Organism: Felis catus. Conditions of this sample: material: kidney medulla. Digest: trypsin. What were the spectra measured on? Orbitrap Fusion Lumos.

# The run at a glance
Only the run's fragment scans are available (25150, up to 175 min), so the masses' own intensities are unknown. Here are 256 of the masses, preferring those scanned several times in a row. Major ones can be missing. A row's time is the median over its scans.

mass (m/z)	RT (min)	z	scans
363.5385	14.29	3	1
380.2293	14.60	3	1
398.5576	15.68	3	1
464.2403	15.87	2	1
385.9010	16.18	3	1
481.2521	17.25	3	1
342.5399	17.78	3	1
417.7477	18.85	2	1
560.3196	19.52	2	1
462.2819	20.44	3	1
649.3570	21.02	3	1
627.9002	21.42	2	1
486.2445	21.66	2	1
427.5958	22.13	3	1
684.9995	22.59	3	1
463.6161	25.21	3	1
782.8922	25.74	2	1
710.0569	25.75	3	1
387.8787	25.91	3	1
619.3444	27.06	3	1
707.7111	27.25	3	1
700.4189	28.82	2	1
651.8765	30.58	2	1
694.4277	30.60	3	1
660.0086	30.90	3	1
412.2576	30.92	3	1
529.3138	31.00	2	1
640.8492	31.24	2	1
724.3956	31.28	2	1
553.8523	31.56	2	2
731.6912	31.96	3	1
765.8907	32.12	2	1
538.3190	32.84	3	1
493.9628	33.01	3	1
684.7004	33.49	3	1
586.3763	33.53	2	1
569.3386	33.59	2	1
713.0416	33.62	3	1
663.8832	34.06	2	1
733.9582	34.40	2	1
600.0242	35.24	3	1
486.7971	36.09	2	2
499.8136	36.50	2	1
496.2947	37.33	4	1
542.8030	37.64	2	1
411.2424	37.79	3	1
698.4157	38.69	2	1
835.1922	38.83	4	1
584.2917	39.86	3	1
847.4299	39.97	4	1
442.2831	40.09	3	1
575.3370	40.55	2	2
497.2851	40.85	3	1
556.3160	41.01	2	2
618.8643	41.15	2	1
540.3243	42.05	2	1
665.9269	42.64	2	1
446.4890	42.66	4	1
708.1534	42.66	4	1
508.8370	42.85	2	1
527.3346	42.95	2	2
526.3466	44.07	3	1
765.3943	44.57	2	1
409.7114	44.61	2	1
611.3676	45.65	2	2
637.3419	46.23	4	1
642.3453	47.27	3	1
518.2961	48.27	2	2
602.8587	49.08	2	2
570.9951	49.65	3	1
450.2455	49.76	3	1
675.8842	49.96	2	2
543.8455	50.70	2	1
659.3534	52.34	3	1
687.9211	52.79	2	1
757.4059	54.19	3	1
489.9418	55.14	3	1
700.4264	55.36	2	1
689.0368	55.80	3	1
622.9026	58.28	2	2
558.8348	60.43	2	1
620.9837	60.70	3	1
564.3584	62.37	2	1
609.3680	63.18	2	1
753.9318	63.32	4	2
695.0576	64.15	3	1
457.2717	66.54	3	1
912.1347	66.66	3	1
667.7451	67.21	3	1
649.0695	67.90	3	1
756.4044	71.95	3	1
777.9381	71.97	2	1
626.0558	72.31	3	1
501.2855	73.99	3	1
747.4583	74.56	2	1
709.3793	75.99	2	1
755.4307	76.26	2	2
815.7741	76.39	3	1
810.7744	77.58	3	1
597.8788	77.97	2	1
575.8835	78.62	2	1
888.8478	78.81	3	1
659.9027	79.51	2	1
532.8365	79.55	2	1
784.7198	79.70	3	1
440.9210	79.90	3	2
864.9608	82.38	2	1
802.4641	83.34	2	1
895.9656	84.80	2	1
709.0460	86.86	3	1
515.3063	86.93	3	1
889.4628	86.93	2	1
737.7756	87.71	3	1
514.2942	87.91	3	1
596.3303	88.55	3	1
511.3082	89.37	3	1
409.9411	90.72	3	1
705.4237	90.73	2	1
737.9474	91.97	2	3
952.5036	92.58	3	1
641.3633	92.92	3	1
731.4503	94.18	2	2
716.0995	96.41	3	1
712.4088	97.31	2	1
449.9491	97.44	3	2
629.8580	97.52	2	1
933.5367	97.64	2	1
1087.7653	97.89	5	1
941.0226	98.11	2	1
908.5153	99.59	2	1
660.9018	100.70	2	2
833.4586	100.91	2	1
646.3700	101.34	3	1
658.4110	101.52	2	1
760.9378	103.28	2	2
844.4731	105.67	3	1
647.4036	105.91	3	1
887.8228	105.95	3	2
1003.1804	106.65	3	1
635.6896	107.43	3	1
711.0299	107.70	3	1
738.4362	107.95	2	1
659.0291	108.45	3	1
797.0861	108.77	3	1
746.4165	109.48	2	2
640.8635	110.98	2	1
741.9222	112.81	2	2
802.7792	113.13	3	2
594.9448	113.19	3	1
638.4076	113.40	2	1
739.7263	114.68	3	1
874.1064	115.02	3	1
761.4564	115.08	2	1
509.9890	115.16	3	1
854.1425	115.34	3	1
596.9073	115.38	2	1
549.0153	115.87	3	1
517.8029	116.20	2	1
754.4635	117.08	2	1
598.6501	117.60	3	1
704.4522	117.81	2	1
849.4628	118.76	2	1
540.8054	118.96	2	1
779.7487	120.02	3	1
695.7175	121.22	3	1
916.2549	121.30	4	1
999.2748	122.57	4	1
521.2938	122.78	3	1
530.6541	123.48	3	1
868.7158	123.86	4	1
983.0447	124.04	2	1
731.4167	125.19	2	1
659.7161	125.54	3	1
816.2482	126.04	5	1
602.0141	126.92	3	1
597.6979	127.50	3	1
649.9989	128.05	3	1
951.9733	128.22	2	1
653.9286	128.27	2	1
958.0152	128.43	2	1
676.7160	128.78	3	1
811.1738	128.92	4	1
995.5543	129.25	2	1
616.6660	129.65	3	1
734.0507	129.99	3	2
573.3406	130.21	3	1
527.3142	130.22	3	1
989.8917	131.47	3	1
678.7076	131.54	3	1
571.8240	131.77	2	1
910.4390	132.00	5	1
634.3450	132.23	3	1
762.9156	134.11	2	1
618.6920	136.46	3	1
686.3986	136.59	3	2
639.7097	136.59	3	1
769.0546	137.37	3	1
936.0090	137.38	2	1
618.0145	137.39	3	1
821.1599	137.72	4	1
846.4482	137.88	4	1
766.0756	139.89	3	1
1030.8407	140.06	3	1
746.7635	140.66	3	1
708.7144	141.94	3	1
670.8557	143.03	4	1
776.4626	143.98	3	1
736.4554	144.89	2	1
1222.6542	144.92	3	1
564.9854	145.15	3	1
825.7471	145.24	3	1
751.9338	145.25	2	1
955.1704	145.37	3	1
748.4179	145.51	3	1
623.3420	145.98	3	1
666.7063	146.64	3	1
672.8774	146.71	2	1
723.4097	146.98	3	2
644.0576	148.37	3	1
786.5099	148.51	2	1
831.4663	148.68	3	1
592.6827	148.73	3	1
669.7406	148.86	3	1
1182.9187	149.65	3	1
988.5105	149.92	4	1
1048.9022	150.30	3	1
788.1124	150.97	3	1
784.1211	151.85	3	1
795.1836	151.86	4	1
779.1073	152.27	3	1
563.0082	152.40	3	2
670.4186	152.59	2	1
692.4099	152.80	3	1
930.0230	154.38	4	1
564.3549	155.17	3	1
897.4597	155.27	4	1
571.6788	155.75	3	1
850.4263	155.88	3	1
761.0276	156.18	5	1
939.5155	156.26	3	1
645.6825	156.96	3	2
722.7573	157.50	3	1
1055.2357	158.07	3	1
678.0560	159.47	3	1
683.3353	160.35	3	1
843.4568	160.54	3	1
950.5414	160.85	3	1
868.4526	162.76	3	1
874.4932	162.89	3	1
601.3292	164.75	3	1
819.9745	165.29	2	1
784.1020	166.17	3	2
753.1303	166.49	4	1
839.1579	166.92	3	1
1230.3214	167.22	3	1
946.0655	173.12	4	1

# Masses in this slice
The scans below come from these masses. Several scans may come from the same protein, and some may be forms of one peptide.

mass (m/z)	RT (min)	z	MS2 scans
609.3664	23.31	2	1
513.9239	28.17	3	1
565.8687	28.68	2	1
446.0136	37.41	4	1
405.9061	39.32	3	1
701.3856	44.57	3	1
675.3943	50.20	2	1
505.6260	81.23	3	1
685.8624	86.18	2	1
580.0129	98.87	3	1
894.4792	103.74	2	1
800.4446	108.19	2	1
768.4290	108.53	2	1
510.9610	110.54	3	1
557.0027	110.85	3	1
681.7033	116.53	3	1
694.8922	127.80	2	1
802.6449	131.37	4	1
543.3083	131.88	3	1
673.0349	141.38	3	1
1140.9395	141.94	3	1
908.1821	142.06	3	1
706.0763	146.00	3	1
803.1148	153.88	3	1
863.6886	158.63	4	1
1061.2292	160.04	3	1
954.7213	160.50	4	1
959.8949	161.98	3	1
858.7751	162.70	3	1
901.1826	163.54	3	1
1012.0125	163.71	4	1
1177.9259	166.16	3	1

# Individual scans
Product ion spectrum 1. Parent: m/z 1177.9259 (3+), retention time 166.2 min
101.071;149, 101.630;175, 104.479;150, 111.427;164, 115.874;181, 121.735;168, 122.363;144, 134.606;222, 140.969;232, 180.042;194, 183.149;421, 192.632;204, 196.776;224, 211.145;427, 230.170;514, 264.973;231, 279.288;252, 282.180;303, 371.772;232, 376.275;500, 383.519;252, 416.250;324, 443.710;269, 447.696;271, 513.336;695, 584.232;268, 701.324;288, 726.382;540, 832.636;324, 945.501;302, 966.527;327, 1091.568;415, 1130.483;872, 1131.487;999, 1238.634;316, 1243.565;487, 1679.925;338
Putative peptide: (tmt)-WFYC(cam)EDLGTQLAPIIQEFFSSEQHK(tmt) 90%
Source protein: 3-hydroxyanthranilate 3,4-dioxygenase (HAAO, A0ABI7XLV2)
Explained peaks:
1131.487  b(6) isotope
1130.483  b(6)
513.336  y(2)
726.382  b(3)
230.170  intact tag
376.275  y(1)
1243.565  b(7)
1091.568  y(7)
416.250  b(1)
1238.634  y(8)
282.180  internal LAP
945.501  y(14)++
101.071  immonium Q

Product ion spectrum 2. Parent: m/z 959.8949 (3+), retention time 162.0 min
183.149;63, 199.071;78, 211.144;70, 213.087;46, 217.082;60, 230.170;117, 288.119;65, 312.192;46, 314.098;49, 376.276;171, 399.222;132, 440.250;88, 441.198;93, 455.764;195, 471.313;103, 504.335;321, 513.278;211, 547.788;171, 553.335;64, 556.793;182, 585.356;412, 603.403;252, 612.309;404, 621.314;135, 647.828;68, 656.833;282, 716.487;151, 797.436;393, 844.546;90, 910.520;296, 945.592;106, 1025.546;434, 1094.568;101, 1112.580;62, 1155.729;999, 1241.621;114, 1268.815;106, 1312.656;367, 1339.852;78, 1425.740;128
Putative peptide: (tmt)-LQNPDLDSEALLALPLTQLVQK(tmt) 99%
Source protein: fatty acid amide hydrolase (FAAH, A0ABI8A8D0)
Explained peaks:
1155.729  y(8)
1025.546  b(7)
585.356  b(3)
797.436  b(5)
1312.656  b(10)
504.335  y(2)
910.520  b(6)
603.403  y(3)
376.276  y(1)
716.487  y(4)
1425.740  b(11)
230.170  intact tag
1241.621  b(9)
945.592  y(6)
1268.815  y(9)
471.313  b(2)
1094.568  b(8)-H2O
441.198  internal PDLD
844.546  y(5)
440.250  internal PLTQ
199.071  internal SE-H2O
1339.852  y(10)
211.144  internal LP
288.119  internal SEA
553.335  internal PLTQL
183.149  internal LP-CO
1112.580  b(8)
217.082  internal SE
213.087  internal PD
312.192  internal PLT

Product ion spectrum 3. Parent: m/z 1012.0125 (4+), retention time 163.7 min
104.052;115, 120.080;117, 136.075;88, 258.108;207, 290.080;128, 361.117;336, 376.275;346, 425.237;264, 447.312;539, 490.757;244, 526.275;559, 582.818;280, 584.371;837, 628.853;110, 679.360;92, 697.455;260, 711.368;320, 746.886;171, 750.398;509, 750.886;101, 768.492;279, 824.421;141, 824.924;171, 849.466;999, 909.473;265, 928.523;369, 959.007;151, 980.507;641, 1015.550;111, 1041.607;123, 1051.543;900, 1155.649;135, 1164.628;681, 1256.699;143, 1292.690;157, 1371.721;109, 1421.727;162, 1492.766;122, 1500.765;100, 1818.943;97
Putative peptide: (tmt)-FQSSAVMALQEAC(cam)EAYLVGLFEDTNLC(cam)AIHAK(tmt) 99%
Source protein: Core Histone H2A/H2B/H3 domain-containing protein (A0ABI7YTW4)
Explained peaks:
849.466  b(6)
1051.543  b(8)
584.371  y(3)
1164.628  b(9)
980.507  b(7)
447.312  y(2)
750.398  b(5)
928.523  y(6)
376.275  y(1)
361.117  internal EAC(cam)
768.492  y(5)
909.473  y(14)++
697.455  y(4)
258.108  internal QE
824.924  y(12)++ isotope
1421.727  b(11)
1292.690  b(10)
959.007  y(15)++
1256.699  y(9)
824.421  y(12)++
1155.649  y(8)
290.080  internal C(cam)E
1041.607  y(7)
1492.766  b(12)
120.080  immonium F
104.052  immonium M
1015.550  y(16)++
628.853  y(9)++
1371.721  y(10)
750.886  y(11)++
1500.765  y(11)
679.360  b(4)
136.075  immonium Y

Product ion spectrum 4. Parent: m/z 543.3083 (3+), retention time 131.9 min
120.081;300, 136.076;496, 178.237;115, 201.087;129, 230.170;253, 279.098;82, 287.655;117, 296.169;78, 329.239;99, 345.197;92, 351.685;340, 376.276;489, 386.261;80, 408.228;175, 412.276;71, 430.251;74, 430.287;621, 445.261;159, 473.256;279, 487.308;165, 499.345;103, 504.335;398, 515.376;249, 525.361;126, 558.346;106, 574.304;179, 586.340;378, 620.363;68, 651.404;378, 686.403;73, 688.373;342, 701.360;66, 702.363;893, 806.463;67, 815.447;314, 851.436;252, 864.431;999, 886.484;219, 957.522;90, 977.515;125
Putative peptide: (tmt)-DQIYDIFQK(tmt) 99%
Source protein: a variant or close relative of RNA helicase (EIF4A2, A0ABI7ZCN2)
Explained peaks:
864.431  b(5)
136.076  immonium Y
376.276  y(1)
504.335  y(2)
651.404  y(3)
586.340  b(3)
120.081  immonium F
473.256  b(2)
230.170  intact tag
487.308  y(2)-NH3
445.261  a(2)
977.515  b(6)
558.346  a(3)
345.197  b(1)
279.098  internal YD

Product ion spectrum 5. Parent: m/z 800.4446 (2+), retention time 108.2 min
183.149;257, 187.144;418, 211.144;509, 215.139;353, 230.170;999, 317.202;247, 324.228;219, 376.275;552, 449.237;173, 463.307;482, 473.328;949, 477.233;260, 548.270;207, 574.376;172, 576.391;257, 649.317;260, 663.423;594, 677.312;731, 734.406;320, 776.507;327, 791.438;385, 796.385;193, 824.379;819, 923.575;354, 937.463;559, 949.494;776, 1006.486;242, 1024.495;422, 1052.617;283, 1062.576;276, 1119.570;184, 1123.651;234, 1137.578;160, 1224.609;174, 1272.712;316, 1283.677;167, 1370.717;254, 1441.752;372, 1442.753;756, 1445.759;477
Putative peptide: (tmt)-SC(cam)AEFLSLSK(tmt) 99%
Source protein: ATP synthase peripheral stalk subunit d, mitochondrial (ATP5PD, A0ABI8AL43)
Explained peaks:
230.170  intact tag
824.379  b(5)
677.312  b(4)
663.423  y(4)
937.463  b(6)
376.275  y(1)
463.307  y(2)
1024.495  b(7)
791.438  prec-H2O++
923.575  y(6)
776.507  y(5)
1052.617  y(7)
649.317  a(4)
477.233  b(2)
576.391  y(3)
317.202  b(1)
1006.486  b(7)-H2O
1123.651  y(8)
548.270  b(3)
796.385  a(5)
1119.570  b(8)-H2O
1224.609  b(9)
449.237  a(2)
1283.677  y(9)
1137.578  b(8)

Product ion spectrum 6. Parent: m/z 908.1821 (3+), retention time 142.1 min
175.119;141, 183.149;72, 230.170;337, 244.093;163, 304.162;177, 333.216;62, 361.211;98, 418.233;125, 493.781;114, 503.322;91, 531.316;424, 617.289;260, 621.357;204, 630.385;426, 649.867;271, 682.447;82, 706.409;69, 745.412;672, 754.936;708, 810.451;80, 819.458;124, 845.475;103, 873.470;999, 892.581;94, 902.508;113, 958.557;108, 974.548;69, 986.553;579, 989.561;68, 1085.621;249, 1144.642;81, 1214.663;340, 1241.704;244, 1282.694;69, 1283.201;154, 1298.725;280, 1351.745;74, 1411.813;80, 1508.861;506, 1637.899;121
Putative peptide: (tmt)-MGLVDQLVEPLGPGLK(tmt)PSEER 99%
Source protein: enoyl-CoA hydratase (HADHA, A0ABI7XMS2)
Explained peaks:
873.470  b(6)
754.936  y(12)++
745.412  b(5)
986.553  b(7)
1508.861  y(12)
630.385  b(4)
531.316  b(3)
1214.663  b(9)
230.170  intact tag
1298.725  y(10)
649.867  y(10)++
617.289  y(5)
1085.621  b(8)
1241.704  y(9)
621.357  y(9)++
304.162  y(2)
244.093  internal DQ
175.119  y(1)
418.233  b(2)
819.458  y(13)++
1637.899  y(13)
902.508  prec-NH3+++
958.557  a(7)
845.475  a(6)
361.211  b(1)
503.322  a(3)
1144.642  y(8)
810.451  y(13)-H2O++
1411.813  y(11)
974.548  y(6)
706.409  y(11)++
989.561  y(16)++
333.216  a(1)

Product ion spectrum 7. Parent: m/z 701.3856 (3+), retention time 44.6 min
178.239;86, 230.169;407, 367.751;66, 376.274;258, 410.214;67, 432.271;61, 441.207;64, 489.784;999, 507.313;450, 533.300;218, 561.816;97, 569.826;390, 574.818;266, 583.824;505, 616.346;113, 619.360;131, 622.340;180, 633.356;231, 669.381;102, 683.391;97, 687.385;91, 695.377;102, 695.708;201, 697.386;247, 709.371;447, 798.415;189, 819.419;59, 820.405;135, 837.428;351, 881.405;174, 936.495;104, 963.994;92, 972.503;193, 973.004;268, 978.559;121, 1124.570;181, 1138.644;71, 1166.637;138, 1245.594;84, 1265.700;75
Putative peptide: (tmt)-K(tmt)FEDSTVQSDMK(tmt) 99%
Source protein: a variant or close relative of Heat shock protein family A (Hsp70) member 8 (HSPA8, A0ABI7YYV4)
Explained peaks:
489.784  b(4)++
583.824  b(6)++
507.313  y(2)
709.371  y(4)
230.169  intact tag
837.428  y(5)
574.818  b(6)-H2O++
376.274  y(1)
697.386  b(8)++
633.356  b(7)++
533.300  b(5)++
695.708  prec-NH3+++
798.415  b(10)++
1124.570  y(8)
622.340  y(3)
1166.637  b(6)
820.405  y(5)-NH3
978.559  b(4)
936.495  y(6)
695.377  prec-H2O+++
1265.700  b(7)
1138.644  a(6)
410.214  y(5)-H2O++
367.751  b(2)++
432.271  b(3)++
819.419  y(5)-H2O

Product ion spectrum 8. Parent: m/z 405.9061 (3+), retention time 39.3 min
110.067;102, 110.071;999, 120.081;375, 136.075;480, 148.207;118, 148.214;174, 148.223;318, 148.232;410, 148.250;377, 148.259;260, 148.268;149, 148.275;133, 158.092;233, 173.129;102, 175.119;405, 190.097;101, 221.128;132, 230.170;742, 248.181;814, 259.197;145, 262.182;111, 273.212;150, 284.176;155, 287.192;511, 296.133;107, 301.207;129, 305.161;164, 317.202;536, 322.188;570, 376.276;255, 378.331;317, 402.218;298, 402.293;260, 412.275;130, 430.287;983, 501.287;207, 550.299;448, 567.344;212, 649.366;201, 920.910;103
Putative peptide: (tmt)-SLHVVEFR 99%
Source protein: Small ribosomal subunit protein uS5m (A0ABI7XX25)
Explained peaks:
110.071  immonium H
430.287  b(2)
230.170  intact tag
322.188  y(2)
317.202  b(1)
550.299  y(4)
175.119  y(1)
120.081  immonium F
402.293  a(2)
158.092  y(1)-NH3
567.344  b(3)
649.366  y(5)
305.161  y(2)-NH3
284.176  b(3)++
412.275  b(2)-H2O

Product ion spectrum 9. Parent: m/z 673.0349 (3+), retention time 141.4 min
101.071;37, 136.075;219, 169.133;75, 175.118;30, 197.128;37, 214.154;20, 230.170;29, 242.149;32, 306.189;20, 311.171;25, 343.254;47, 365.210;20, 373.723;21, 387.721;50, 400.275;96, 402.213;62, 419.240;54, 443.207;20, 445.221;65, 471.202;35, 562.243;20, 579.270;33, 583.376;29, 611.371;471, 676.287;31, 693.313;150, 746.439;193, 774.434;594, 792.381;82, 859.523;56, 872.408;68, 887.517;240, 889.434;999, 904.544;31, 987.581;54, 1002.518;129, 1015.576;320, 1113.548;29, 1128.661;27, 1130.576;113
Putative peptide: (tmt)-LGPNYLQIPVNC(cam)PFR 99%
Source protein: Catalase (CAT, A0ABI7Z787)
Explained peaks:
889.434  y(7)
774.434  b(5)
611.371  b(4)
1015.576  b(7)
887.517  b(6)
136.075  immonium Y
746.439  a(5)
693.313  y(5)
1002.518  y(8)
1130.576  y(9)
400.275  b(2)
792.381  y(6)
169.133  internal PV-CO
872.408  y(7)-NH3
445.221  y(7)++
402.213  y(3)-NH3
859.523  a(6)
419.240  y(3)
987.581  a(7)
343.254  b(1)
197.128  internal PV
101.071  immonium Q
471.202  internal PVNC(cam)
579.270  y(4)
242.149  internal LQ
676.287  y(5)-NH3
175.118  y(1)
583.376  a(4)
230.170  intact tag
1113.548  y(9)-NH3
1128.661  b(8)
311.171  internal PVN
214.154  internal LQ-CO
562.243  y(4)-NH3

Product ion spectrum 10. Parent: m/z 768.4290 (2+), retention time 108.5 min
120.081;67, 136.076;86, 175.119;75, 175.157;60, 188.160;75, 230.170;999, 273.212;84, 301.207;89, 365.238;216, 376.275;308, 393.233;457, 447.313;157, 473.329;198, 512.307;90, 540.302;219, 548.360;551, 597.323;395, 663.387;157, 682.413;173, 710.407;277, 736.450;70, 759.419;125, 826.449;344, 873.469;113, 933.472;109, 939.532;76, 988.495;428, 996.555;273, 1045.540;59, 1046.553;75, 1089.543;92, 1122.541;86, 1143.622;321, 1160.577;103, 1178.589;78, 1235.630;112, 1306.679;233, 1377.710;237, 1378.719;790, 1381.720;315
Putative peptide: (tmt)-YFGIYDTAK(tmt) 99%
Source protein: ADP/ATP translocase (SLC25A4, A0ABI7VVB8)
Explained peaks:
230.170  intact tag
548.360  y(3)
393.233  b(1)
988.495  b(6)
597.323  b(3)
826.449  y(5)
1143.622  y(8)
376.275  y(1)
710.407  b(4)
996.555  y(7)
540.302  b(2)
365.238  a(1)
682.413  a(4)
663.387  y(4)
447.313  y(2)
759.419  prec-H2O++
873.469  b(5)
1160.577  b(8)
1089.543  b(7)
512.307  a(2)
136.076  immonium Y
939.532  y(6)
120.081  immonium F

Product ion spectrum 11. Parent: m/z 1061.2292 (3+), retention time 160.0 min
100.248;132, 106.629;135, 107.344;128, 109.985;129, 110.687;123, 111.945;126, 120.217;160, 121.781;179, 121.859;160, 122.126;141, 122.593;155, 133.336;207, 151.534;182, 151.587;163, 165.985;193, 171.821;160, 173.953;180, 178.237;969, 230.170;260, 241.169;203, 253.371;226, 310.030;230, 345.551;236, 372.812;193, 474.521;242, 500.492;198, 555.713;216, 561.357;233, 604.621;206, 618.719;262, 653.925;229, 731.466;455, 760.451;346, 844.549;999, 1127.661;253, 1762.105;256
Putative peptide: (tmt)-LFLGALPGEASSASFC(cam)LDGLWAQGQK(tmt) 60%; something unlisted 40%
Source protein: Sex hormone-binding globulin (SHBG, A0ABI8A7Z9), if the peptide is right
Explained peaks:
844.549  b(6)
731.466  b(5)
760.451  y(5)
230.170  intact tag
1127.661  b(9)
561.357  y(3)

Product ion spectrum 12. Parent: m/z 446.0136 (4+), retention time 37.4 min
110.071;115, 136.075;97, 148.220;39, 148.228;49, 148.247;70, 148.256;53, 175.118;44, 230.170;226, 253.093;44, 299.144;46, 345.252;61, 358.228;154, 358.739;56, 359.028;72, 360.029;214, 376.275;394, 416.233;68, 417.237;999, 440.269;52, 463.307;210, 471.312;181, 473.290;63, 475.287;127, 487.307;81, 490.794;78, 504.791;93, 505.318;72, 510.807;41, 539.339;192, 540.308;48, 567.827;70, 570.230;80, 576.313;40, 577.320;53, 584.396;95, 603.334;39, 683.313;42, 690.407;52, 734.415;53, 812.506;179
Putative peptide: (tmt)-QLLIDHANSPSK(tmt) 99%
Source protein: enoyl-CoA hydratase (HADHA, A0ABI7XMS2)
Explained peaks:
376.275  y(1)
230.170  intact tag
463.307  y(2)
471.312  b(2)
812.506  b(5)
358.228  b(1)
475.287  b(6)++
110.071  immonium H
584.396  b(3)
567.827  b(8)++
510.807  b(7)++

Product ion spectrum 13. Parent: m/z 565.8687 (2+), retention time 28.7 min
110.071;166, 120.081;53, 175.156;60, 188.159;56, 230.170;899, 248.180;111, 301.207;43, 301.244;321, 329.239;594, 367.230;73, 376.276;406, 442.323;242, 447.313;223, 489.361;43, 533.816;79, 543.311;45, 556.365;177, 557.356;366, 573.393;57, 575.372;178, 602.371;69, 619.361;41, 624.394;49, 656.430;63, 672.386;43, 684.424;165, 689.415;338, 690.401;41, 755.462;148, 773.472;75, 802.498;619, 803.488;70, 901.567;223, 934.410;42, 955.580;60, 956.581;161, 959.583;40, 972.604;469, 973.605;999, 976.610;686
Putative peptide: no peptide assigned

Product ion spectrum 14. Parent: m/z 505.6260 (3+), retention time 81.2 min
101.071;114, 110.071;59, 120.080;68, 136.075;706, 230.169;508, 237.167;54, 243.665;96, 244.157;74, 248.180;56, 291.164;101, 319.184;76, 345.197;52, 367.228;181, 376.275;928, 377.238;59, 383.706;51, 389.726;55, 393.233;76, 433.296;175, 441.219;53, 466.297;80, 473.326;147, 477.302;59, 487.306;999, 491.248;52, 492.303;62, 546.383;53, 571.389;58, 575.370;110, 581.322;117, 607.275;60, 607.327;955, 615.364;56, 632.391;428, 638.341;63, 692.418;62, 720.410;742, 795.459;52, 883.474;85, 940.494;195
Putative peptide: (tmt)-YVDLYGAQK(tmt) 99%
Source protein: enoyl-CoA hydratase (HADHA, A0ABI7XMS2)
Explained peaks:
487.306  y(2)-NH3
607.327  b(3)
376.275  y(1)
720.410  b(4)
136.075  immonium Y
230.169  intact tag
632.391  y(4)
940.494  b(6)
101.071  immonium Q
575.370  y(3)
883.474  b(5)
393.233  b(1)
244.157  y(2)-NH3++
492.303  b(2)
692.418  a(4)
615.364  y(4)-NH3
795.459  y(5)
491.248  internal VDLY

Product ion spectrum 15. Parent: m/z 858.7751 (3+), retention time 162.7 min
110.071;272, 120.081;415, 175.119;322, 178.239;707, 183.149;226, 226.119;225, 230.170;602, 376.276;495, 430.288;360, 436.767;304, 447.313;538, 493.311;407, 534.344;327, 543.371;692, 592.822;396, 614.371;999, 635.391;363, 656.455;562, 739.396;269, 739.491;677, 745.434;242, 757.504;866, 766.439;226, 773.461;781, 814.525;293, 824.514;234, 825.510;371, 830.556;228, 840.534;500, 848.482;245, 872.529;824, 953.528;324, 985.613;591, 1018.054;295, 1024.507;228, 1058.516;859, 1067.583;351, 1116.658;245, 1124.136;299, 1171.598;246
Putative peptide: (tmt)-SLTIEVLMSSMEEEMTSAK(tmt) 98%
Source protein: Major facilitator superfamily (MFS) profile domain-containing protein (SLC22A11, A0ABI7ZED1)
Explained peaks:
872.529  b(6)
773.461  b(5)
230.170  intact tag
985.613  b(7)
447.313  y(2)
376.276  y(1)
635.391  y(4)
430.288  b(2)
534.344  y(3)
1116.658  b(8)
1024.507  y(7)
766.439  y(5)

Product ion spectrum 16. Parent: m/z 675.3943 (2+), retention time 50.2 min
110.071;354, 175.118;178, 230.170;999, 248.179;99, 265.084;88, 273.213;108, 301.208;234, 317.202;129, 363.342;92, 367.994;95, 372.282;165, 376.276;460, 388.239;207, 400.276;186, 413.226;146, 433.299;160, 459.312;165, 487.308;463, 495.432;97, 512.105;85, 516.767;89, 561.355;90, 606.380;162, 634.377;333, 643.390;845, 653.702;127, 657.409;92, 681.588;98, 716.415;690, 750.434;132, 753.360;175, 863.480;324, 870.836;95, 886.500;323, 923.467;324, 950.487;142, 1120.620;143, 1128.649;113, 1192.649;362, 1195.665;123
Putative peptide: (tmt)-SAVFPGEGK(tmt) 99%
Source protein: Pleckstrin homology domain containing A6 (PLEKHA6, A0ABI7Z532)
Explained peaks:
230.170  intact tag
716.415  y(5)
487.308  b(3)
376.276  y(1)
634.377  b(4)
863.480  y(6)
388.239  b(2)
459.312  a(3)
606.380  a(4)
433.299  y(2)
317.202  b(1)

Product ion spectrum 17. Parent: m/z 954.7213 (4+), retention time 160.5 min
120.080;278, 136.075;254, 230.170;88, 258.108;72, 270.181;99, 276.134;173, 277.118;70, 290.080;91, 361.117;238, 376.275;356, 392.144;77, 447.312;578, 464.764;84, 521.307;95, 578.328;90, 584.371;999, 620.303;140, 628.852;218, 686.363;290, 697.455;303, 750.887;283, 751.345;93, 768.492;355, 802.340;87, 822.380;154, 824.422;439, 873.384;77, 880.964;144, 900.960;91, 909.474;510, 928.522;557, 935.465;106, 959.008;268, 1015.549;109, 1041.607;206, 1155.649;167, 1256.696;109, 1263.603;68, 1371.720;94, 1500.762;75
Against scan 3, this peptide measures about 229.16 Da lighter. The peaks in common include that scan's y(9)++, y(10), y(11), y(11)++, y(12)++, y(14)++, y(15)++ and y(16)++. Moved by the same mass: that scan's b(6) to 620.303, b(7) to 751.345, b(8) to 822.380, b(9) to 935.465, b(12) to 1263.603.
Putative peptide: FQSSAVMALQEAC(cam)EAYLVGLFEDTNLC(cam)AIHAK(tmt) 99%
Source protein: Core Histone H2A/H2B/H3 domain-containing protein (A0ABI7YTW4)
Explained peaks:
584.371  y(3)
447.312  y(2)
928.522  y(6)
909.474  y(14)++
824.422  y(12)++
376.275  y(1)
768.492  y(5)
697.455  y(4)
686.363  y(10)++
750.887  y(11)++
120.080  immonium F
959.008  y(15)++
136.075  immonium Y
361.117  internal EAC(cam)
628.852  y(9)++
1041.607  y(7)
276.134  b(2)
1155.649  y(8)
822.380  b(8)
880.964  y(13)++
620.303  b(6)
1256.696  y(9)
1015.549  y(16)++
935.465  b(9)
270.181  internal LVG
521.307  y(7)++
1371.720  y(10)
751.345  b(7)
290.080  internal C(cam)E
900.960  y(14)-NH3++
578.328  y(8)++
230.170  intact tag
464.764  y(6)++
392.144  internal FED
1500.762  y(11)
258.108  internal QE
277.118  internal FE
1263.603  b(12)

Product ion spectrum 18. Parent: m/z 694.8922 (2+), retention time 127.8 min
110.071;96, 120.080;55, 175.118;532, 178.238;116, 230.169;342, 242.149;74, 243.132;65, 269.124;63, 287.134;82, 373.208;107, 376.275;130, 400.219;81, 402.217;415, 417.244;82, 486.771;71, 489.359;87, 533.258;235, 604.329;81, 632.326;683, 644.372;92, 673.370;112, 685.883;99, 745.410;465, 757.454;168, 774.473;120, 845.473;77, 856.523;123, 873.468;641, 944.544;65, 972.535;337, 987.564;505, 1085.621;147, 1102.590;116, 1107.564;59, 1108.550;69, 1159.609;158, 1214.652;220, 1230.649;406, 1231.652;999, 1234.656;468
Putative peptide: (tmt)-GDMVLQVLER 99%
Source protein: 3-hydroxyanthranilate 3,4-dioxygenase (HAAO, A0ABI7XLV2)
Explained peaks:
632.326  b(4)
873.468  b(6)
175.118  y(1)
987.564  y(8)
745.410  b(5)
402.217  b(2)
230.169  intact tag
972.535  b(7)
533.258  b(3)
1214.652  b(9)
757.454  y(6)
1085.621  b(8)
856.523  y(7)
1102.590  y(9)
685.883  prec-H2O++
644.372  y(5)
417.244  y(3)
287.134  y(2)-NH3
400.219  y(3)-NH3
604.329  a(4)
845.473  a(6)
242.149  internal LQ
944.544  a(7)
243.132  internal LE

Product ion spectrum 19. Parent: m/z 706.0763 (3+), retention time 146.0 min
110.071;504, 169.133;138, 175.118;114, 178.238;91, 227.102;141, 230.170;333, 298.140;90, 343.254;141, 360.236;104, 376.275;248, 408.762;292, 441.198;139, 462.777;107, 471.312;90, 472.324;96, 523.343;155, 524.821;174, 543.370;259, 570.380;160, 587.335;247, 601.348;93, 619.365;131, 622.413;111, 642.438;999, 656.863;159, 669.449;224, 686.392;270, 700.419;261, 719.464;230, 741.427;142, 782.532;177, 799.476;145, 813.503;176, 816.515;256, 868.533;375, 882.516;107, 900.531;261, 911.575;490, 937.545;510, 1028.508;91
Putative peptide: (tmt)-LQVVLEHMPVGPDAILR 99%
Source protein: Large proline-rich protein BAG6 (BAG6, A0ABI7ZFA7)
Explained peaks:
937.545  y(9)
110.071  immonium H
911.575  b(6)
230.170  intact tag
669.449  b(4)
782.532  b(5)
524.821  b(7)++
570.380  b(3)
741.427  y(7)
343.254  b(1)
175.118  y(1)
472.324  y(4)
471.312  b(2)

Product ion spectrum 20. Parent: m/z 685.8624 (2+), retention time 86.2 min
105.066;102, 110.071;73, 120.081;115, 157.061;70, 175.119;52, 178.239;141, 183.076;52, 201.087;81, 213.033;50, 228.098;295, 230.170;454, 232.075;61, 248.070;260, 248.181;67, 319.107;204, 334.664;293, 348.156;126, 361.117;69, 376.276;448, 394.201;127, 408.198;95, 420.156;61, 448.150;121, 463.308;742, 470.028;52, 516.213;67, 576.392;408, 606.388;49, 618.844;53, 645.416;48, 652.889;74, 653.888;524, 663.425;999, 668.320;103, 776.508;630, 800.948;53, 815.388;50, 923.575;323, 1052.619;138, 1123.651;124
Relative to scan 5, the neutral mass is about 229.16 Da lighter. The peaks in common include scan 5's y(1), y(2), y(3), y(4), y(5), y(6), y(7) and y(8). Shifted by that mass: that scan's b(2) to 248.070, b(3) to 319.107, b(4) to 448.150.
Putative peptide: SC(cam)AEFLSLSK(tmt) 99%
Source protein: ATP synthase peripheral stalk subunit d, mitochondrial (ATP5PD, A0ABI8AL43)
Explained peaks:
663.425  y(4)
463.308  y(2)
776.508  y(5)
230.170  intact tag
376.276  y(1)
576.392  y(3)
923.575  y(6)
248.070  b(2)
319.107  b(3)
1052.619  y(7)
348.156  internal AEF
1123.651  y(8)
448.150  b(4)
120.081  immonium F
201.087  internal AE
361.117  internal C(cam)AE
420.156  a(4)
232.075  internal C(cam)A
183.076  internal AE-H2O
645.416  y(4)-H2O

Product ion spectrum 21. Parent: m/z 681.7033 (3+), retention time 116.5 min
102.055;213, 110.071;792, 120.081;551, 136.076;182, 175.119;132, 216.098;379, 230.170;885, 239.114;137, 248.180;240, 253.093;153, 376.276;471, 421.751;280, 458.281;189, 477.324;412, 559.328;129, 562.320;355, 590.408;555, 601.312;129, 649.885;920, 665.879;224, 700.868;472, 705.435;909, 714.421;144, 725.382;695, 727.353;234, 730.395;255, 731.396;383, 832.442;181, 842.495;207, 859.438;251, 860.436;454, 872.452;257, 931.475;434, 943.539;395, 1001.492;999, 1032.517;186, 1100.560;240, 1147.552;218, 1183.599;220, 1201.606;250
Putative peptide: (tmt)-GAFGYFEVTHDITK(tmt) 99%
Source protein: Catalase (CAT, A0ABI7Z787)
Explained peaks:
1001.492  b(7)
705.435  y(4)
230.170  intact tag
110.071  immonium H
725.382  b(5)
590.408  y(3)
120.081  immonium F
376.276  y(1)
477.324  y(2)
943.539  y(6)
562.320  b(4)
421.751  y(5)++
872.452  b(6)
1201.606  b(9)
1100.560  b(8)
727.353  b(11)++
1183.599  b(9)-H2O
102.055  immonium E
842.495  y(5)
136.076  immonium Y
253.093  internal HD
239.114  internal TH

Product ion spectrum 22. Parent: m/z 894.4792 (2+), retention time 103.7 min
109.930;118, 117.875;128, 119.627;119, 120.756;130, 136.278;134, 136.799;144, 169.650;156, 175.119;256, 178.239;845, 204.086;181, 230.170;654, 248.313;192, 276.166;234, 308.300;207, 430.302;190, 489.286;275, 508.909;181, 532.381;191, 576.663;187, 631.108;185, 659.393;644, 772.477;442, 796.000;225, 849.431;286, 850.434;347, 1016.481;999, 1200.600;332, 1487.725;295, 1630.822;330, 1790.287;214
Putative peptide: (tmt)-ATSVALPGWSPSETR 99%
Source protein: protein kinase C (PKN2, A0ABI7YXM7)
Explained peaks:
1016.481  y(9)
230.170  intact tag
659.393  b(5)
772.477  b(6)
1200.600  y(11)
489.286  b(3)
175.119  y(1)
276.166  y(2)

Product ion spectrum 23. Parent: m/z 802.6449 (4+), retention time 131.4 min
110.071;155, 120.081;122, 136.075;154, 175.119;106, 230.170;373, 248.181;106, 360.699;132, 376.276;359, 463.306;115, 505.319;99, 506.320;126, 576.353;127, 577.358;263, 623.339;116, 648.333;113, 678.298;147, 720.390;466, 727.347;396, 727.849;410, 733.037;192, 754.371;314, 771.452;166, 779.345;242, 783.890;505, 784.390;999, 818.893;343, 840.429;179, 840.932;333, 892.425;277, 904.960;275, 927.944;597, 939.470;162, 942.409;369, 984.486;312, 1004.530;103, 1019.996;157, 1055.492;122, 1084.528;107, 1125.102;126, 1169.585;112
Putative peptide: unknown

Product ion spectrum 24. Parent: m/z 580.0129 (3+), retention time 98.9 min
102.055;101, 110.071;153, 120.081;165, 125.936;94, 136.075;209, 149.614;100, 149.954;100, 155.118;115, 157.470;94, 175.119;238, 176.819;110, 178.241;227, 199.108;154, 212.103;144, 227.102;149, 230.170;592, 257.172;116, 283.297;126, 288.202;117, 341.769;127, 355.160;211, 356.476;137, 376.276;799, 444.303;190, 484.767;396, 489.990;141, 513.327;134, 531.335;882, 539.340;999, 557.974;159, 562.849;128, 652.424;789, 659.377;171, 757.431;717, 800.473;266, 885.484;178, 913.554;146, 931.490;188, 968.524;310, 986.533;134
Putative peptide: (tmt)-TLSPEQTVLYK(tmt) at M+1 99%
Source protein: von Willebrand factor A domain containing 5A (VWA5A, A0ABI7Z450)
Explained peaks:
539.340  y(2)
531.335  b(3)
376.276  y(1)
652.424  y(3)
757.431  b(5)
230.170  intact tag
968.524  b(7)-H2O
355.160  internal PEQ
136.075  immonium Y
444.303  b(2)
885.484  b(6)
199.108  internal PE-CO
227.102  internal PE
986.533  b(7)
513.327  b(3)-H2O
102.055  immonium E

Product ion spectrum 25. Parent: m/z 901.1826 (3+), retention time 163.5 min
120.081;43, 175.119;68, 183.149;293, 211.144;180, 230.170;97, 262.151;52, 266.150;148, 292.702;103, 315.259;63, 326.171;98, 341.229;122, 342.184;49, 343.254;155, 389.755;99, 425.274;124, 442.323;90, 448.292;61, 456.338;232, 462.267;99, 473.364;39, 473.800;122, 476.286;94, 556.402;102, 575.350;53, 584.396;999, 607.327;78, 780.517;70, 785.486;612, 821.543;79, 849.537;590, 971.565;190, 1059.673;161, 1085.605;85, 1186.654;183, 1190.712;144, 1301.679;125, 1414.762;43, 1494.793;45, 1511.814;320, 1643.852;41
Putative peptide: (tmt)-LLQPPAPIMPLDTNWPLLTVSR 99%
Source protein: Coatomer subunit alpha (COPA, A0ABI7WVH3)
Explained peaks:
584.396  b(3)
785.486  y(7)
849.537  b(6)
1511.814  y(13)
183.149  internal PI-CO
456.338  b(2)
971.565  y(8)
1186.654  y(10)
211.144  internal PI
1059.673  b(8)
343.254  b(1)
266.150  internal PPA
1190.712  b(9)
1301.679  y(11)
425.274  internal PLLT
556.402  a(3)
462.267  y(4)
326.171  internal PLD
230.170  intact tag
476.286  internal PPAPI
1085.605  y(9)
821.543  a(6)
607.327  internal PPAPIM
175.119  y(1)
315.259  a(1)
575.350  y(5)
262.151  y(2)
342.184  internal PIM
1494.793  y(13)-NH3
1414.762  y(12)

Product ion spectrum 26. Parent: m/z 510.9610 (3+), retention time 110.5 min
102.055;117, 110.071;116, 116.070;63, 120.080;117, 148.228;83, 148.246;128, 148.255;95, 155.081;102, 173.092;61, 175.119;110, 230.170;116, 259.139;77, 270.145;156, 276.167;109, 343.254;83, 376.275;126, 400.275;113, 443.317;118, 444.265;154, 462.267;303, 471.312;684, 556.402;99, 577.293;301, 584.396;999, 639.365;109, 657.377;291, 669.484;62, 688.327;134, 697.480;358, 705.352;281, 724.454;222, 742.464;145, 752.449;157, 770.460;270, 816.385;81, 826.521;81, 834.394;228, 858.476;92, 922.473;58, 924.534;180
Putative peptide: (tmt)-IGALLEQDSVTR 99%
Source protein: ADP-ribosylhydrolase ARH3 (ADPRS, A0ABI7ZRU0)
Explained peaks:
584.396  b(4)
471.312  b(3)
697.480  b(5)
462.267  y(4)
577.293  y(5)
705.352  y(6)
834.394  y(7)
688.327  y(6)-NH3
443.317  a(3)
102.055  immonium E
230.170  intact tag
400.275  b(2)
175.119  y(1)
276.167  y(2)
556.402  a(4)
343.254  b(1)
816.385  y(7)-H2O
826.521  b(6)
259.139  y(2)-NH3
669.484  a(5)

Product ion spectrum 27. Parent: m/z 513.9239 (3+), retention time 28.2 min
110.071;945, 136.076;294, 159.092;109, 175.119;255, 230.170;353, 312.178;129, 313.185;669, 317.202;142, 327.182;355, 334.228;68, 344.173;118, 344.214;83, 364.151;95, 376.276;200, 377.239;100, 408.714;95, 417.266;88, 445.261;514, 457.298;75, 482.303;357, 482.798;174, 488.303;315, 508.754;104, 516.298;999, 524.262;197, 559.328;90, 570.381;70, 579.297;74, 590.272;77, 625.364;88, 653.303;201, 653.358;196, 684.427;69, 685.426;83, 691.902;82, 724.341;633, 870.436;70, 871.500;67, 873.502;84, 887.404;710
Putative peptide: (tmt)-SQAHYAEYWR 99%
Source protein: Enoyl-CoA delta isomerase 1 (ECI1, A0ABI7WFY7)
Explained peaks:
516.298  b(3)
110.071  immonium H
887.404  y(6)
724.341  y(5)
445.261  b(2)
327.182  b(4)++
230.170  intact tag
488.303  a(3)
136.076  immonium Y
175.119  y(1)
653.303  y(4)
524.262  y(3)
653.358  b(4)
317.202  b(1)
344.173  y(2)-NH3
159.092  immonium W
508.754  b(7)++
408.714  b(5)++
364.151  internal YAE
625.364  a(4)
417.266  a(2)
870.436  b(6)-NH3

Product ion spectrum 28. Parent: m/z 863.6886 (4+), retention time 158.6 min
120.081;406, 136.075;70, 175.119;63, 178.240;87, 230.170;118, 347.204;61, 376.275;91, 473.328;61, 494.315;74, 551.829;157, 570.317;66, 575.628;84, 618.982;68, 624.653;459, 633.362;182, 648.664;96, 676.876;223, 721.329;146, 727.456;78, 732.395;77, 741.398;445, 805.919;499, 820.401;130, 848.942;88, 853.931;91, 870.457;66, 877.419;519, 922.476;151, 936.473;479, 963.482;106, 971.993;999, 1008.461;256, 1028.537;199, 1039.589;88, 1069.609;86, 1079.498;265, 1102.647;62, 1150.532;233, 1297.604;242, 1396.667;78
Putative peptide: (tmt)-SK(tmt)DVVDYSEENFAIVFAAMGVNMETAR 99%
Source protein: V-type proton ATPase subunit B, brain isoform (PGM1, A0ABI7ZMF7)
Explained peaks:
971.993  b(13)++
877.419  y(8)
805.919  b(10)++
936.473  b(12)++
741.398  b(9)++
120.081  immonium F
1079.498  y(10)
1008.461  y(9)
1297.604  y(12)
1150.532  y(11)
676.876  b(8)++
1028.537  b(14)++
633.362  b(7)++
551.829  b(6)++
721.329  y(6)
820.401  y(7)
230.170  intact tag
963.482  b(13)-NH3++
853.931  b(11)-H2O++
1396.667  y(13)
732.395  b(9)-H2O++
494.315  b(5)++
136.075  immonium Y
175.119  y(1)
1102.647  b(6)
347.204  y(3)

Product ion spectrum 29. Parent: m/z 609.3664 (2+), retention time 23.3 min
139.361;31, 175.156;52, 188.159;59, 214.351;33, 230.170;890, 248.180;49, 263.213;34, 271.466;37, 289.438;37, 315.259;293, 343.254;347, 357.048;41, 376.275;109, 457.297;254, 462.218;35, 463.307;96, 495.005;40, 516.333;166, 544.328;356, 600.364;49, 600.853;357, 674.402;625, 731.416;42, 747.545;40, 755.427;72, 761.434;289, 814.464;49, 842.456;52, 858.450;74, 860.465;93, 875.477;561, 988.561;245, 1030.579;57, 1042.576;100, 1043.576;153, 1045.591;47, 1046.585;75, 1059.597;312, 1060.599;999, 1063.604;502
Putative peptide: (tmt)-INSPNSK(tmt) 99%
Source protein: enoyl-CoA hydratase (HADHA, A0ABI7XMS2)
Explained peaks:
230.170  intact tag
674.402  y(4)
875.477  y(6)
600.853  prec-NH3++
544.328  b(3)
343.254  b(1)
315.259  a(1)
761.434  y(5)
457.297  b(2)
516.333  a(3)
376.275  y(1)
463.307  y(2)
858.450  y(6)-NH3
755.427  b(5)
842.456  b(6)
814.464  a(6)
600.364  prec-H2O++

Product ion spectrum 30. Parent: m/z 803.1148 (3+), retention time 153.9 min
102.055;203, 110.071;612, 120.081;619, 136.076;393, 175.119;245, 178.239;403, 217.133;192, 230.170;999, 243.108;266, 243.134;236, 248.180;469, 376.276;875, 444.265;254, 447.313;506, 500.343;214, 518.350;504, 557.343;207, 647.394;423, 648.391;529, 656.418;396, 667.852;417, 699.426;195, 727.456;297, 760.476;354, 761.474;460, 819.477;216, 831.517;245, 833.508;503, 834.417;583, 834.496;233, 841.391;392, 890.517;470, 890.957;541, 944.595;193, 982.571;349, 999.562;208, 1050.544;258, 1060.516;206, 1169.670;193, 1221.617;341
Putative peptide: (tmt)-FSLALEC(cam)GNIEIALEAAK(tmt) 99%
Source protein: Coatomer subunit alpha (COPA, A0ABI7WVH3)
Explained peaks:
230.170  intact tag
376.276  y(1)
120.081  immonium F
648.391  b(4)
447.313  y(2)
518.350  y(3)
890.517  b(6)
761.474  b(5)
647.394  y(4)
760.476  y(5)
1221.617  b(9)
1050.544  b(7)
831.517  y(6)
102.055  immonium E
944.595  y(7)

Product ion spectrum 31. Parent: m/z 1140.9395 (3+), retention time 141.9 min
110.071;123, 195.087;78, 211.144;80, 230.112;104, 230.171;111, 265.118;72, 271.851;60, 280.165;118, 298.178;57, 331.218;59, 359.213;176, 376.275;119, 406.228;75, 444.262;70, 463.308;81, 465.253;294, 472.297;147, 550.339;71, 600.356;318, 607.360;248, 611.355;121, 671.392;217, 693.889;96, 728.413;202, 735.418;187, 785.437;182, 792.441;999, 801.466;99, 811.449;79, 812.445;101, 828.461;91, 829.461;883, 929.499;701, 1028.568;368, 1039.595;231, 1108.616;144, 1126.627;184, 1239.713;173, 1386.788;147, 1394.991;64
Putative peptide: (tmt)-ELQAGTPLSLFGDTYETQVIVHGQGSSK(tmt) 99%
Source protein: 3-hydroxyanthranilate 3,4-dioxygenase (HAAO, A0ABI7XLV2)
Explained peaks:
792.441  y(6)
829.461  b(6)
929.499  y(7)
1028.568  y(8)
600.356  b(3)
465.253  y(7)++
607.360  y(4)
1039.595  b(8)
671.392  b(4)
728.413  b(5)
735.418  y(5)
1126.627  b(9)
359.213  b(1)
1239.713  b(10)
472.297  b(2)
1386.788  b(11)
1108.616  b(9)-H2O
110.071  immonium H
376.275  y(1)
280.165  internal PLS-H2O
230.171  intact tag
230.112  internal TQ
801.466  a(6)
463.308  y(2)
211.144  internal PL
811.449  b(6)-H2O
195.087  internal HG
265.118  internal TY
550.339  y(3)
331.218  a(1)
298.178  internal PLS

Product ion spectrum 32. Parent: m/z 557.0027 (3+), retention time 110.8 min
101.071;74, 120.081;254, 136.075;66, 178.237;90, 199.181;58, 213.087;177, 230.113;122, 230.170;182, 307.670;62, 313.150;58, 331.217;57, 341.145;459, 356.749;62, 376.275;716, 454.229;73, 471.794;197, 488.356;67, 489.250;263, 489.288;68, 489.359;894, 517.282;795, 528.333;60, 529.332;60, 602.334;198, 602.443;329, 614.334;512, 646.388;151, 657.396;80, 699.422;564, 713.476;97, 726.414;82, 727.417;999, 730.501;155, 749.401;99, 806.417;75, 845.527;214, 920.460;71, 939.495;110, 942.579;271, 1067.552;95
Putative peptide: (tmt)-TGEPIPDQLLK(tmt) 99%
Source protein: 3-hydroxyanthranilate 3,4-dioxygenase (HAAO, A0ABI7XLV2)
Explained peaks:
727.417  b(5)
489.359  y(2)
517.282  b(3)
376.275  y(1)
699.422  a(5)
614.334  b(4)
341.145  internal PDQ
602.443  y(3)
942.579  y(6)
845.527  y(5)
471.794  y(6)++
230.170  intact tag
213.087  internal PD
730.501  y(4)
939.495  b(7)
713.476  y(4)-NH3
1067.552  b(8)
101.071  immonium Q
454.229  internal IPDQ
489.288  a(3)
528.333  y(7)++
331.217  b(1)

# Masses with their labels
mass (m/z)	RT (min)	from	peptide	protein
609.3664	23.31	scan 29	(tmt)-INSPNSK(tmt)	HADHA
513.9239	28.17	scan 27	(tmt)-SQAHYAEYWR	ECI1
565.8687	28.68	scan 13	unlabelled	-
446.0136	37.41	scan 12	(tmt)-QLLIDHANSPSK(tmt)	HADHA
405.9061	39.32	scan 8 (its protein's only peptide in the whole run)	(tmt)-SLHVVEFR	Small ribosomal subunit protein uS5m (A0ABI7XX25) (rests on one peptide)
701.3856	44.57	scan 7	(tmt)-K(tmt)FEDSTVQSDMK(tmt)	a variant or close relative of HSPA8
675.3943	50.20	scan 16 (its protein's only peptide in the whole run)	(tmt)-SAVFPGEGK(tmt)	PLEKHA6 (rests on one peptide)
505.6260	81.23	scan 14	(tmt)-YVDLYGAQK(tmt)	HADHA
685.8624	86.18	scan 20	SC(cam)AEFLSLSK(tmt)	ATP5PD
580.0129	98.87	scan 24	(tmt)-TLSPEQTVLYK(tmt) at M+1	VWA5A
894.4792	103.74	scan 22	(tmt)-ATSVALPGWSPSETR	PKN2
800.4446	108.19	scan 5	(tmt)-SC(cam)AEFLSLSK(tmt)	ATP5PD
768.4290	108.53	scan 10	(tmt)-YFGIYDTAK(tmt)	SLC25A4
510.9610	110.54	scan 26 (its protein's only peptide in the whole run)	(tmt)-IGALLEQDSVTR	ADPRS (rests on one peptide)
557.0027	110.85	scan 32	(tmt)-TGEPIPDQLLK(tmt)	HAAO
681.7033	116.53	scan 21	(tmt)-GAFGYFEVTHDITK(tmt)	CAT
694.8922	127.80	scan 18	(tmt)-GDMVLQVLER	HAAO
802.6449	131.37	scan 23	unlabelled	-
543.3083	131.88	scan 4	(tmt)-DQIYDIFQK(tmt)	a variant or close relative of EIF4A2
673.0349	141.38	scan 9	(tmt)-LGPNYLQIPVNC(cam)PFR	CAT
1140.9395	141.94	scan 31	(tmt)-ELQAGTPLSLFGDTYETQVIVHGQGSSK(tmt)	HAAO
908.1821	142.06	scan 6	(tmt)-MGLVDQLVEPLGPGLK(tmt)PSEER	HADHA
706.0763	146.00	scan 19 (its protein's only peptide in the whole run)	(tmt)-LQVVLEHMPVGPDAILR	BAG6 (rests on one peptide)
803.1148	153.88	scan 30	(tmt)-FSLALEC(cam)GNIEIALEAAK(tmt)	COPA
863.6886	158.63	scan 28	(tmt)-SK(tmt)DVVDYSEENFAIVFAAMGVNMETAR	PGM1
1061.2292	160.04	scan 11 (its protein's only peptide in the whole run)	(tmt)-LFLGALPGEASSASFC(cam)LDGLWAQGQK(tmt) (uncertain)	SHBG, if the peptide is right (rests on one peptide)
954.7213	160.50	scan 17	FQSSAVMALQEAC(cam)EAYLVGLFEDTNLC(cam)AIHAK(tmt)	Core Histone H2A/H2B/H3 domain-containing protein (A0ABI7YTW4)
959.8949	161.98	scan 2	(tmt)-LQNPDLDSEALLALPLTQLVQK(tmt)	FAAH
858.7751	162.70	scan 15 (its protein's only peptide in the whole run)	(tmt)-SLTIEVLMSSMEEEMTSAK(tmt)	SLC22A11 (rests on one peptide)
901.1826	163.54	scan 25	(tmt)-LLQPPAPIMPLDTNWPLLTVSR	COPA
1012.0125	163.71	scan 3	(tmt)-FQSSAVMALQEAC(cam)EAYLVGLFEDTNLC(cam)AIHAK(tmt)	Core Histone H2A/H2B/H3 domain-containing protein (A0ABI7YTW4)
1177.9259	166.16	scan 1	(tmt)-WFYC(cam)EDLGTQLAPIIQEFFSSEQHK(tmt)	HAAO

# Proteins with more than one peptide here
- Scans 1, 18, 31 and 32: 4 peptides of 3-hydroxyanthranilate 3,4-dioxygenase (HAAO, A0ABI7XLV2). These scans cover residues 60-69, 131-166 and 193-220 of its 261 residues.
- Scans 6, 12, 14 and 29: 4 peptides of enoyl-CoA hydratase (HADHA, A0ABI7XMS2). These scans cover residues 54-60, 215-235, 748-756 and 776-787 of its 791 residues.
- Scans 9 and 21: 2 peptides of Catalase (CAT, A0ABI7Z787). These scans cover residues 130-143 and 416-430 of its 577 residues.
- Scans 25 and 30: 2 peptides of Coatomer subunit alpha (COPA, A0ABI7WVH3). These scans cover residues 658-675 and 803-824 of its 1233 residues.